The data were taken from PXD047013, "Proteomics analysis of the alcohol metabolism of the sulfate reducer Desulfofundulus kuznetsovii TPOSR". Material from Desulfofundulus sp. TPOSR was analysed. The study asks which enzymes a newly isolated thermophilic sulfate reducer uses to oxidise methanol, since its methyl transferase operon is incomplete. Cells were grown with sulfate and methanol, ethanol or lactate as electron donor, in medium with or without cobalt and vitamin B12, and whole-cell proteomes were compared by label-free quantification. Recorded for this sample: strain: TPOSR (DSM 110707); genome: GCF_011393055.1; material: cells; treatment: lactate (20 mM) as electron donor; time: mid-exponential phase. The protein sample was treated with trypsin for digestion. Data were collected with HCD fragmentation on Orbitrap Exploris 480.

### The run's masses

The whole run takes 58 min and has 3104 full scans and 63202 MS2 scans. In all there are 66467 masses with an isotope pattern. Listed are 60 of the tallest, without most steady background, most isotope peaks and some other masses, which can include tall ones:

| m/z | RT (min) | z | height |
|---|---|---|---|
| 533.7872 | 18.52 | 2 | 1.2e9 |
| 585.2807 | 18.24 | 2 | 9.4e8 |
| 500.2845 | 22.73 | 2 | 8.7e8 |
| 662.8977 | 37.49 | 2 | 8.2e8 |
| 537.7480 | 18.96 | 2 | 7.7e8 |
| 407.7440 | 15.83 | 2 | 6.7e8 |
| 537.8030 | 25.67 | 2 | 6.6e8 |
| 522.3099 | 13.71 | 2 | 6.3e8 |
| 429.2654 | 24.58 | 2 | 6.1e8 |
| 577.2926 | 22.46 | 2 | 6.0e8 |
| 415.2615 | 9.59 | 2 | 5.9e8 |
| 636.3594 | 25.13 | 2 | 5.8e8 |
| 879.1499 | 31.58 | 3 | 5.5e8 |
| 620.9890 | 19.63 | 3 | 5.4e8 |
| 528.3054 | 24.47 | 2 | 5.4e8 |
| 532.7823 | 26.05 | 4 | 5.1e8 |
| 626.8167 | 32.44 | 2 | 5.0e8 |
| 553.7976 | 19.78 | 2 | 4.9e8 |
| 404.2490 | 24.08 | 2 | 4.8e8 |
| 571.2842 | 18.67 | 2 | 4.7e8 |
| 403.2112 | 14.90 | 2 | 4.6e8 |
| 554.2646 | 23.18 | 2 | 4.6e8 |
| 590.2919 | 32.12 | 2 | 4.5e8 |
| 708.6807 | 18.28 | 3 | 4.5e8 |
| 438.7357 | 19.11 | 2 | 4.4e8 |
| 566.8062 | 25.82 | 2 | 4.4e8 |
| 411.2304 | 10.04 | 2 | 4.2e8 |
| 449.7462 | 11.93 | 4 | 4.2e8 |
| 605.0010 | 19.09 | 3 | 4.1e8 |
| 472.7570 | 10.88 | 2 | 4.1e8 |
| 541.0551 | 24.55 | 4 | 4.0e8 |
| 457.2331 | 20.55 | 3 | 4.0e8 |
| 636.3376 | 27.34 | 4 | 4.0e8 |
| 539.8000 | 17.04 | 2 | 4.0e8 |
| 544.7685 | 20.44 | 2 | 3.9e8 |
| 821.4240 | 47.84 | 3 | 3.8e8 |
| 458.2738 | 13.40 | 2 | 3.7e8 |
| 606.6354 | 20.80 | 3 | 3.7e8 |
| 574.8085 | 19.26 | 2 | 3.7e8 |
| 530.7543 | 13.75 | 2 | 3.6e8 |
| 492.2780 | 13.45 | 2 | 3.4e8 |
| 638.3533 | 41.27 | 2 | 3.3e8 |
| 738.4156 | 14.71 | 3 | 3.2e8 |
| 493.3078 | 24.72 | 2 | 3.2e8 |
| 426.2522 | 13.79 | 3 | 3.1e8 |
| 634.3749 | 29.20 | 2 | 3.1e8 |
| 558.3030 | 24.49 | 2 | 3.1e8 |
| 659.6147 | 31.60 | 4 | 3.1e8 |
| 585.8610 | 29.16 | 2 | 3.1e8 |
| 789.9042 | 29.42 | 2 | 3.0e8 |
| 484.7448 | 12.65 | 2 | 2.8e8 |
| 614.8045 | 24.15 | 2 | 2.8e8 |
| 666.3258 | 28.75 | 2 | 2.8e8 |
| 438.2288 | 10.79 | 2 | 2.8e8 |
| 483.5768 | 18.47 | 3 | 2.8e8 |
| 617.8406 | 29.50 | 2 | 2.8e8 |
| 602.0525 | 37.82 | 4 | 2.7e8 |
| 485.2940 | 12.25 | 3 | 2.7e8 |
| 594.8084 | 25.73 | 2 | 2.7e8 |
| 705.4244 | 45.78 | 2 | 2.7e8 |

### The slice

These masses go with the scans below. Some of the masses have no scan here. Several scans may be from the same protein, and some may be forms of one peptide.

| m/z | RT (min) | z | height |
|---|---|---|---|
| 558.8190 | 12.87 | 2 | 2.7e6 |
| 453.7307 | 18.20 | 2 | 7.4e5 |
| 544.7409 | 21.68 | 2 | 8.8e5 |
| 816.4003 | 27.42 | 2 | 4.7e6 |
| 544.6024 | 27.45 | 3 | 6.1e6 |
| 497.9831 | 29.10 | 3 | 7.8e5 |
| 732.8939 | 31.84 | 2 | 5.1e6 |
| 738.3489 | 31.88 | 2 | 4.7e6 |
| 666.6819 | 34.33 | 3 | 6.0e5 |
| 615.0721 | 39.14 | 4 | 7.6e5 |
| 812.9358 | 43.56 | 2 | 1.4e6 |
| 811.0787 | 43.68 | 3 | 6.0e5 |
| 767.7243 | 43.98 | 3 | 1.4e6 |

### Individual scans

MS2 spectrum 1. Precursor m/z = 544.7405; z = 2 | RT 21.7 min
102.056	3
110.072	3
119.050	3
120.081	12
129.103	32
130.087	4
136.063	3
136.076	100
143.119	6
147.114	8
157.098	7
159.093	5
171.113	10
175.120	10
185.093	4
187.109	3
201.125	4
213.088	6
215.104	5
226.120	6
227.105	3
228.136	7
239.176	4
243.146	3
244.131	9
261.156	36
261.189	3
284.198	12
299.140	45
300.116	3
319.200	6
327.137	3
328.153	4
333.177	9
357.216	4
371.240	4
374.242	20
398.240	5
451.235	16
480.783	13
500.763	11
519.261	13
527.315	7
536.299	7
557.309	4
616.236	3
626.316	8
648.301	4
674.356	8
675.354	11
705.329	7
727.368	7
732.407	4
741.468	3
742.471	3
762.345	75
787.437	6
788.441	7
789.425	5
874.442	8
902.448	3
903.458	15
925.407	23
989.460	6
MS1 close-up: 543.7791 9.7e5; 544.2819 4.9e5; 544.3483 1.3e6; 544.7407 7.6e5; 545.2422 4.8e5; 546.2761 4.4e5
Putative peptide: YYGGEWGEK, probability 99%
Protein: Tetratricopeptide repeat-containing protein (SAMN02745219_01512, A0A1M6FQ53, Desulfofundulus thermosubterraneus)
Peak assignments: 102.056 [imm E]; 129.103 [y1-18]; 130.087 [y1-17]; 136.076 [imm Y]; 147.114 [y1]; 159.093 [imm W]; 299.140 [a2]; 327.137 [b2]; 333.177 [y3]; 519.261 [y4]; 648.301 [y5]; 705.329 [y6]; 762.345 [y7]; 925.407 [y8]

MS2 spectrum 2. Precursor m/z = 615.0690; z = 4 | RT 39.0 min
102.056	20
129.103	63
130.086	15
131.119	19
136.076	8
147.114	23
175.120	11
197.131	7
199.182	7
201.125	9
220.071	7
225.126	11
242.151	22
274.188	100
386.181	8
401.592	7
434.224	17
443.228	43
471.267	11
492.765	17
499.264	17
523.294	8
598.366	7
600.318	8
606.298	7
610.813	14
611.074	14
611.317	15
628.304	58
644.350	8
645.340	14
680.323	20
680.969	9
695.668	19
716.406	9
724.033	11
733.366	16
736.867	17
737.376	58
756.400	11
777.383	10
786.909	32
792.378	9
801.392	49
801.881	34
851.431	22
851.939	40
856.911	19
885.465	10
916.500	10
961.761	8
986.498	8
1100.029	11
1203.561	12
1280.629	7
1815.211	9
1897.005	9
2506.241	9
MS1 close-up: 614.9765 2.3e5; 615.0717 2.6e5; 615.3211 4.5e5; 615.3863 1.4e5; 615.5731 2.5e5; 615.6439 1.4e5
Putative peptide: RDNLEKEVGELEEEERELLK, probability 99%
Protein: Tetratricopeptide repeat-containing protein (SAMN02745219_01512, A0A1M6FQ53, Desulfofundulus thermosubterraneus)
Peak assignments: 102.056 [imm E]; 129.103 [y1-18]; 130.086 [y1-17]; 147.114 [y1]; 386.181 [b3]; 434.224 [b7-18^2+]; 443.228 [b7^2+]; 471.267 [a4]; 492.765 [b8^2+]; 499.264 [b4]; 610.813 [prec-17^4+]; 628.304 [b5]; 644.350 [y10^2+]; 695.668 [b17^3+]; 733.366 [b18^3+]; 737.376 [y12^2+]; 756.400 [b6]; 786.909 [y13^2+]; 851.431 [y14^2+]; 851.939 [y14^2+ 13C]; 916.500 [y7]

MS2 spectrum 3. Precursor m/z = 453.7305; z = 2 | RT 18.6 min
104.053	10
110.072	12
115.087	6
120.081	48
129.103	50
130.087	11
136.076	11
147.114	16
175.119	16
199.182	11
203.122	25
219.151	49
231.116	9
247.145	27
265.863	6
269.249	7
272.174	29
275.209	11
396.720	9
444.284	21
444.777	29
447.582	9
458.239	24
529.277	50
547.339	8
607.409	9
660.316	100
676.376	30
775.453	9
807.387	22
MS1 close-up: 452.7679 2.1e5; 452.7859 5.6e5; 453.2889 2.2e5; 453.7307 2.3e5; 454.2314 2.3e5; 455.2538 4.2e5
Putative peptide: VFMAGEPR, probability 99%
Protein: Tetratricopeptide repeat-containing protein (SAMN02745219_01512, A0A1M6FQ53, Desulfofundulus thermosubterraneus)
Peak assignments: 104.053 [imm M]; 120.081 [imm F]; 175.119 [y1]; 219.151 [a2]; 247.145 [b2]; 272.174 [y2]; 458.239 [y4]; 529.277 [y5]; 660.316 [y6]; 807.387 [y7]

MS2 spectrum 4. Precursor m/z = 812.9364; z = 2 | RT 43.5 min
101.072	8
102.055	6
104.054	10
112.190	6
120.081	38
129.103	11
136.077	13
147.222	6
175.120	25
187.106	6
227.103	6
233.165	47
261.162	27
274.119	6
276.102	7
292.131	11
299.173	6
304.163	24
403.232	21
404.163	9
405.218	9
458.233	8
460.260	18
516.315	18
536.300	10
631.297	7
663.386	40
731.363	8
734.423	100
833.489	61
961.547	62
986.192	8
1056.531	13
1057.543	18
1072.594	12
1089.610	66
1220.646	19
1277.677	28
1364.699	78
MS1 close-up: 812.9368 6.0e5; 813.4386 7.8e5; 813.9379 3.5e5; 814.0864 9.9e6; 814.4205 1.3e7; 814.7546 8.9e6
Putative peptide: LFSGMQQVAFLVER, probability 99%
Protein: Tetratricopeptide repeat-containing protein (SAMN02745219_01512, A0A1M6FQ53, Desulfofundulus thermosubterraneus)
Peak assignments: 101.072 [imm Q]; 102.055 [imm E]; 104.054 [imm M]; 120.081 [imm F]; 175.120 [y1]; 233.165 [a2]; 261.162 [b2]; 274.119 [internal FSG-18]; 276.102 [internal SGM]; 292.131 [internal FSG]; 299.173 [internal QVA]; 304.163 [y2]; 403.232 [y3]; 404.163 [internal SGMQ]; 405.218 [b4]; 516.315 [y4]; 536.300 [y9-18^2+]; 663.386 [y5]; 734.423 [y6]; 833.489 [y7]; 961.547 [y8]; 1072.594 [y9-17]; 1089.610 [y9]; 1220.646 [y10]; 1277.677 [y11]; 1364.699 [y12]

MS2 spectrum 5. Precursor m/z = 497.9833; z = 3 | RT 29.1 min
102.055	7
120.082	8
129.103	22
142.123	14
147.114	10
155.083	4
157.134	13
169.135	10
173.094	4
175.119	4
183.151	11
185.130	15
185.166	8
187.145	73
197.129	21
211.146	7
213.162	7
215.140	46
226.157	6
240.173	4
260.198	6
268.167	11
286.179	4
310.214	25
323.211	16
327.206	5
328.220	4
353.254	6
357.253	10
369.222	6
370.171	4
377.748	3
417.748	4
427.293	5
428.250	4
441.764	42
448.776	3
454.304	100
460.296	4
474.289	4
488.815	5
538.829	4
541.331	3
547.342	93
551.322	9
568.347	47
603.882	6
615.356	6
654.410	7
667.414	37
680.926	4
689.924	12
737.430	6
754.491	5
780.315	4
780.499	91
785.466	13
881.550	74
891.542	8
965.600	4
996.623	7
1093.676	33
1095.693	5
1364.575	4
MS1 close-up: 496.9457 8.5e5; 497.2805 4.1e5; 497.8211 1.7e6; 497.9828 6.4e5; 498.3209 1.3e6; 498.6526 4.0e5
Putative peptide: IATIPLELRQPLK, probability 99%
Protein: Tetratricopeptide repeat-containing protein (SAMN02745219_01512, A0A1M6FQ53, Desulfofundulus thermosubterraneus)
Peak assignments: 102.055 [imm E]; 129.103 [y1-18]; 147.114 [y1]; 157.134 [a2]; 185.130 [b2]; 260.198 [y2]; 268.167 [b3-18]; 286.179 [b3]; 357.253 [y3]; 377.748 [y6^2+]; 538.829 [y9-17^2+]; 547.342 [y9^2+]; 568.347 [b10^2+]; 603.882 [y10^2+]; 654.410 [y11^2+]; 680.926 [y12-18^2+]; 689.924 [y12^2+]; 737.430 [internal PLELRQ]; 754.491 [y6]; 996.623 [y8]; 1093.676 [y9]

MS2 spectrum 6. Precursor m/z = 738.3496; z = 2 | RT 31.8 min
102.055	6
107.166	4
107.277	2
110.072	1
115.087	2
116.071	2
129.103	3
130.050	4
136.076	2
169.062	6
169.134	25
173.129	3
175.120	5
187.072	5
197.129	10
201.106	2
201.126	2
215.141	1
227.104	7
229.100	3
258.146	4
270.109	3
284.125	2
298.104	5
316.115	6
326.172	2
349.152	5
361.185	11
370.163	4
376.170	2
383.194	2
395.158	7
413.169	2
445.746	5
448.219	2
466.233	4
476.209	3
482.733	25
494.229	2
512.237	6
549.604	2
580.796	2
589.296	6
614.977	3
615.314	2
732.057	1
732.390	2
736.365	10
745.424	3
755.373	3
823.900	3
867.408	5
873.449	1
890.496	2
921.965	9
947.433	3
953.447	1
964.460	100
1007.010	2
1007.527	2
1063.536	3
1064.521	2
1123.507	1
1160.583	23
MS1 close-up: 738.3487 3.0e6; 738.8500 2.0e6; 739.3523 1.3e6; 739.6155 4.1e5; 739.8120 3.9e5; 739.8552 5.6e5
Putative peptide: EGEPVPMFIDGER, probability 99%
Protein: Tetratricopeptide repeat-containing protein (SAMN02745219_01512, A0A1M6FQ53, Desulfofundulus thermosubterraneus)
Peak assignments: 102.055 [a1]; 169.062 [b2-18]; 169.134 [internal PV-28]; 175.120 [y1]; 187.072 [b2]; 197.129 [internal PV]; 201.106 [internal PM-28]; 227.104 [internal EP]; 229.100 [internal PM]; 284.125 [internal GEP]; 298.104 [b3-18]; 316.115 [b3]; 326.172 [internal EPV]; 361.185 [y3]; 376.170 [internal PMF]; 383.194 [internal GEPV]; 395.158 [b4-18]; 413.169 [b4]; 476.209 [y4]; 482.733 [y8^2+]; 494.229 [b5-18]; 512.237 [b5]; 580.796 [y10^2+]; 589.296 [y5]; 736.365 [y6]; 867.408 [y7]; 947.433 [y8-17]; 964.460 [y8]; 1063.536 [y9]; 1160.583 [y10]

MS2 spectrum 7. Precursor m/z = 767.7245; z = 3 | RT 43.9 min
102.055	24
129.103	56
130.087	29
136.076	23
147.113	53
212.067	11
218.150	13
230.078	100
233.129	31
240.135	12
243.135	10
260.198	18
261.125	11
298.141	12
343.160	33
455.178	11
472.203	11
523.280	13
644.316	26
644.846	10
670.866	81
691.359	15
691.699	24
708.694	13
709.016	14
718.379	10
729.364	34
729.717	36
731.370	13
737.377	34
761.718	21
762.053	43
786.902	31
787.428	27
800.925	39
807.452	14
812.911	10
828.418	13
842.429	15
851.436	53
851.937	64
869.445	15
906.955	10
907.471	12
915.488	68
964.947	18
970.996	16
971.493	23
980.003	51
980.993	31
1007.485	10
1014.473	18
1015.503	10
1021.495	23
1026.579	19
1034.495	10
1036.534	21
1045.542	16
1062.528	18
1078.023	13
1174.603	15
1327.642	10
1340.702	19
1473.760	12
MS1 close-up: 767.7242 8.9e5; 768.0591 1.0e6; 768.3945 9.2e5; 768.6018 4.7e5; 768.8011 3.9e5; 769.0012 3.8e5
Compared with scan 2, this peptide measures about 156.10 Da lighter. Recurring here: that scan's y1, y12^2+, y13^2+ and y14^2+. Shifted by that mass: that scan's b3 to 230.078 (b2 here), b4 to 343.160 (b3 here), b5 to 472.203 (b4 here).
Putative peptide: DNLEKEVGELEEEERELLK, probability 99%
Protein: Tetratricopeptide repeat-containing protein (SAMN02745219_01512, A0A1M6FQ53, Desulfofundulus thermosubterraneus)
Peak assignments: 102.055 [imm E]; 129.103 [y1-18]; 130.087 [y1-17]; 147.113 [y1]; 212.067 [b2-18]; 230.078 [b2]; 243.135 [internal LE]; 260.198 [y2]; 343.160 [b3]; 455.178 [b4-17]; 472.203 [b4]; 523.280 [y8^2+]; 737.377 [y12^2+]; 761.718 [prec-18^3+]; 762.053 [prec-17^3+]; 786.902 [y13^2+]; 828.418 [b7]; 842.429 [y14-18^2+]; 851.436 [y14^2+]; 851.937 [y14^2+ 13C]; 906.955 [y15-17^2+]; 915.488 [y15^2+]; 964.947 [b16^2+]; 970.996 [y16-18^2+]; 971.493 [y16-17^2+]; 980.003 [y16^2+]; 1014.473 [b9]; 1021.495 [b17^2+]; 1036.534 [y17^2+]; 1045.542 [y8]; 1078.023 [b18^2+]; 1174.603 [y9]; 1473.760 [y12]

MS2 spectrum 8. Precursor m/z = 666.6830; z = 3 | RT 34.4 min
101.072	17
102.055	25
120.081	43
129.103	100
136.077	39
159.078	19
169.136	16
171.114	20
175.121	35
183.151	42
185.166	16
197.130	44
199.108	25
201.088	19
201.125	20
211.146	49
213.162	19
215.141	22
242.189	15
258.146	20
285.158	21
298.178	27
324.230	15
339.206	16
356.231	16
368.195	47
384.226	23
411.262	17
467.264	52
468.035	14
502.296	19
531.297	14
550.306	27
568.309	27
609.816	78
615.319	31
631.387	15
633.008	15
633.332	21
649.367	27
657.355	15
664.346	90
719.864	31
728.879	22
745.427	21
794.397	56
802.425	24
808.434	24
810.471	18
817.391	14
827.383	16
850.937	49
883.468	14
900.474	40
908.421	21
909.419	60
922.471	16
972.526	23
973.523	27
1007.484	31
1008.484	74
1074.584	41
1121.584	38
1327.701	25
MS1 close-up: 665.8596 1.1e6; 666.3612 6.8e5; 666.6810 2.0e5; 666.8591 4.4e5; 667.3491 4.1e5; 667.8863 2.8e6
Putative peptide: TPVLMEPDQELDKIVDR, probability 99%
Protein: Tetratricopeptide repeat-containing protein (SAMN02745219_01512, A0A1M6FQ53, Desulfofundulus thermosubterraneus)
Peak assignments: 101.072 [imm Q]; 102.055 [imm E]; 171.114 [a2]; 175.121 [y1]; 199.108 [b2]; 298.178 [b3]; 411.262 [b4]; 502.296 [y4]; 664.346 [y11^2+]; 719.864 [y12-18^2+]; 728.879 [y12^2+]; 745.427 [y6]; 794.397 [y13^2+]; 850.937 [y14^2+]; 900.474 [y15^2+]; 1327.701 [y11]

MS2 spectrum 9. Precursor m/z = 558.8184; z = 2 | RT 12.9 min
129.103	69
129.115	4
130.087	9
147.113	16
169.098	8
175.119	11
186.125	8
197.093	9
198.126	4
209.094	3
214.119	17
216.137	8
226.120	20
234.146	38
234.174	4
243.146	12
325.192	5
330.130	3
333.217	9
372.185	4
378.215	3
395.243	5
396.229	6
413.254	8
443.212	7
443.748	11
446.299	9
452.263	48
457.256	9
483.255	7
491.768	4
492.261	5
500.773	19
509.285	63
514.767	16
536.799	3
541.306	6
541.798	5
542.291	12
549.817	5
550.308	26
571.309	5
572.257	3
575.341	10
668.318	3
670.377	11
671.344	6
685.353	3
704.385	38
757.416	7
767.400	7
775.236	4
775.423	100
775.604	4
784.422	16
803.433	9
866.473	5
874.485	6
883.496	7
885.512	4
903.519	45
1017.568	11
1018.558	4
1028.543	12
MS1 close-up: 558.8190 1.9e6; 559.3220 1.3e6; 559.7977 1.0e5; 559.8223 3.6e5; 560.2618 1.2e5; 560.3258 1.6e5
Putative peptide: VNKAEELVSK, probability 99%
Protein: Tetratricopeptide repeat-containing protein (SAMN02745219_01512, A0A1M6FQ53, Desulfofundulus thermosubterraneus)
Peak assignments: 129.103 [y1-18]; 130.087 [y1-17]; 147.113 [y1]; 186.125 [a2]; 197.093 [b2-17]; 214.119 [b2]; 216.137 [y2-18]; 234.146 [y2]; 243.146 [internal NK]; 325.192 [b3-17]; 330.130 [internal AEE]; 333.217 [y3]; 395.243 [b4-18]; 396.229 [b4-17]; 413.254 [b4]; 443.748 [y8-17^2+]; 446.299 [y4]; 452.263 [y8^2+]; 500.773 [y9-17^2+]; 509.285 [y9^2+]; 542.291 [b5]; 549.817 [prec-18^2+]; 550.308 [prec-17^2+]; 575.341 [y5]; 671.344 [b6]; 704.385 [y6]; 757.416 [y7-18]; 767.400 [b7-17]; 775.423 [y7]; 784.422 [b7]; 866.473 [b8-17]; 883.496 [b8]; 885.512 [y8-18]; 903.519 [y8]; 1017.568 [y9]

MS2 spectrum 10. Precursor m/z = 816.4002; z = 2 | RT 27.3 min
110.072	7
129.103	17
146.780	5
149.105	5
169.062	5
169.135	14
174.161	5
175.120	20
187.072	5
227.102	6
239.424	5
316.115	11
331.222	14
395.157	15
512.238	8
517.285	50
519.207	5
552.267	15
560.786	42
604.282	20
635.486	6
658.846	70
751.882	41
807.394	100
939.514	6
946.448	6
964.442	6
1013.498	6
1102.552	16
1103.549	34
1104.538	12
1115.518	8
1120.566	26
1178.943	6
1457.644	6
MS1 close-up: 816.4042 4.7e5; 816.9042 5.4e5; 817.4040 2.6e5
Compared with scan 6, this peptide measures about 156.10 Da heavier. Shared peaks include scan 6's b2, b3, b5 and y1. Moved by the same mass, divided by the ion's charge: scan 6's y3 to 517.285 (y4 here), y8 to 1120.566 (y9 here), y8^2+ to 560.786 (y9^2+ here), y10^2+ to 658.846 (y11^2+ here).
Putative peptide: EGEPVPMFIDGERR, probability 99%
Protein: Tetratricopeptide repeat-containing protein (SAMN02745219_01512, A0A1M6FQ53, Desulfofundulus thermosubterraneus)
Peak assignments: 169.062 [b2-18]; 175.120 [y1]; 187.072 [b2]; 227.102 [internal EP]; 316.115 [b3]; 331.222 [y2]; 395.157 [b4-18]; 512.238 [b5]; 517.285 [y4]; 552.267 [y9-17^2+]; 560.786 [y9^2+]; 604.282 [internal PMFID]; 658.846 [y11^2+]; 751.882 [y13^2+]; 807.394 [prec-18^2+]; 1102.552 [y9-18]; 1115.518 [b10]; 1120.566 [y9]

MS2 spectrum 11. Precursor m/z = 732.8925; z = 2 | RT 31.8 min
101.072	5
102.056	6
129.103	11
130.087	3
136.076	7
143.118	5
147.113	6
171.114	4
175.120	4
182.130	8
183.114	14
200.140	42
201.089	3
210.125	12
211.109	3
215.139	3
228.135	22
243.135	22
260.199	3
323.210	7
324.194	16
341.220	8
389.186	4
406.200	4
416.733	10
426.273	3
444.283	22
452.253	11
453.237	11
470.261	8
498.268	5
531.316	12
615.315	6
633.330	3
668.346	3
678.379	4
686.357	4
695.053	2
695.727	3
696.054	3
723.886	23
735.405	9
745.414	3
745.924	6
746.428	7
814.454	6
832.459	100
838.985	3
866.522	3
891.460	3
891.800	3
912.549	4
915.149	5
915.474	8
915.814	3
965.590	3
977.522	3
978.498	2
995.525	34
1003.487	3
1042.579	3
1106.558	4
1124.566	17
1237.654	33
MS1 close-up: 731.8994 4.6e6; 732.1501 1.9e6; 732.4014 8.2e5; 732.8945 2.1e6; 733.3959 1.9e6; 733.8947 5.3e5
Putative peptide: QVLEYPGFSPSLK, probability 99%
Protein: Tetratricopeptide repeat-containing protein (SAMN02745219_01512, A0A1M6FQ53, Desulfofundulus thermosubterraneus)
Peak assignments: 101.072 [a1]; 102.056 [imm E]; 129.103 [y1-18]; 130.087 [y1-17]; 136.076 [imm Y]; 147.113 [y1]; 200.140 [a2]; 210.125 [b2-18]; 211.109 [b2-17]; 215.139 [internal LE-28]; 228.135 [b2]; 243.135 [internal LE]; 260.199 [y2]; 323.210 [b3-18]; 324.194 [b3-17]; 341.220 [b3]; 389.186 [internal PGFS]; 406.200 [internal LEY]; 416.733 [y8^2+]; 426.273 [y4-18]; 444.283 [y4]; 452.253 [b4-18]; 453.237 [b4-17]; 470.261 [b4]; 498.268 [y9^2+]; 531.316 [y5]; 615.315 [b5-18]; 633.330 [b5]; 678.379 [y6]; 723.886 [prec-18^2+]; 735.405 [y7]; 814.454 [y8-18]; 832.459 [y8]; 977.522 [y9-18]; 978.498 [y9-17]; 995.525 [y9]; 1003.487 [b9-18]; 1106.558 [y10-18]; 1124.566 [y10]; 1237.654 [y11]

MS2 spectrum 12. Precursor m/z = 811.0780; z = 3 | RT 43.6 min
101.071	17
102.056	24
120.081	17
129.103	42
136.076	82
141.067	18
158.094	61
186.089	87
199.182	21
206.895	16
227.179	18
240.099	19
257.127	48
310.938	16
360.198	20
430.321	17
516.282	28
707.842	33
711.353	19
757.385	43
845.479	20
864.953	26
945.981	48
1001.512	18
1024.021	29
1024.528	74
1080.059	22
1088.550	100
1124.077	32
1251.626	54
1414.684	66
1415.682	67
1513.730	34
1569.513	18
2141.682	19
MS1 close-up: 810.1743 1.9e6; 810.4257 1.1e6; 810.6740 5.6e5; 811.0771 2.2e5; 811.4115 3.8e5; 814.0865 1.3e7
Putative peptide: NAAQGVYTLVYYGGEWGEKLGR, probability 90%
Protein: Tetratricopeptide repeat-containing protein (SAMN02745219_01512, A0A1M6FQ53, Desulfofundulus thermosubterraneus)
Peak assignments: 101.071 [imm Q]; 102.056 [imm E]; 136.076 [imm Y]; 158.094 [a2]; 186.089 [b2]; 240.099 [b3-17]; 257.127 [b3]; 707.842 [y12^2+]; 757.385 [y13^2+]; 845.479 [y7]; 945.981 [y16^2+]; 1024.021 [y18^2+]; 1088.550 [y10]; 1251.626 [y11]; 1414.684 [y12]; 1415.682 [y12 13C]; 1513.730 [y13]

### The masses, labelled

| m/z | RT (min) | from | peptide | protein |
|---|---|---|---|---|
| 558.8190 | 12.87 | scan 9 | VNKAEELVSK | Tetratricopeptide repeat-containing protein (A0A1M6FQ53) |
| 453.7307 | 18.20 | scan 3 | VFMAGEPR | Tetratricopeptide repeat-containing protein (A0A1M6FQ53) |
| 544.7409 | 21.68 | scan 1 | YYGGEWGEK | Tetratricopeptide repeat-containing protein (A0A1M6FQ53) |
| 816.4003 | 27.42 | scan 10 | EGEPVPMFIDGERR | Tetratricopeptide repeat-containing protein (A0A1M6FQ53) |
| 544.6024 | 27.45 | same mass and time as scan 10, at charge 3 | EGEPVPMFIDGERR | Tetratricopeptide repeat-containing protein (A0A1M6FQ53) |
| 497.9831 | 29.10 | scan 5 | IATIPLELRQPLK | Tetratricopeptide repeat-containing protein (A0A1M6FQ53) |
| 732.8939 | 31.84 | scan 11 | QVLEYPGFSPSLK | Tetratricopeptide repeat-containing protein (A0A1M6FQ53) |
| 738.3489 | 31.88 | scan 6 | EGEPVPMFIDGER | Tetratricopeptide repeat-containing protein (A0A1M6FQ53) |
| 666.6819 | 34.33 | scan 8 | TPVLMEPDQELDKIVDR | Tetratricopeptide repeat-containing protein (A0A1M6FQ53) |
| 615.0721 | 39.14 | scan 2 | RDNLEKEVGELEEEERELLK | Tetratricopeptide repeat-containing protein (A0A1M6FQ53) |
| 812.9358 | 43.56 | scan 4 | LFSGMQQVAFLVER | Tetratricopeptide repeat-containing protein (A0A1M6FQ53) |
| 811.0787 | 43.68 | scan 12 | NAAQGVYTLVYYGGEWGEKLGR | Tetratricopeptide repeat-containing protein (A0A1M6FQ53) |
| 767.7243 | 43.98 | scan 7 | DNLEKEVGELEEEERELLK | Tetratricopeptide repeat-containing protein (A0A1M6FQ53) |

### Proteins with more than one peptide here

- Scans 1, 2, 3, 4, 5, 6, 7, 8, 9, 10, 11 and 12: 12 peptides of Tetratricopeptide repeat-containing protein (SAMN02745219_01512, A0A1M6FQ53, Desulfofundulus thermosubterraneus). These scans cover residues 3-12, 49-56, 191-204, 261-295, 310-323, 330-346, 531-550 and 610-622 of its 627 residues.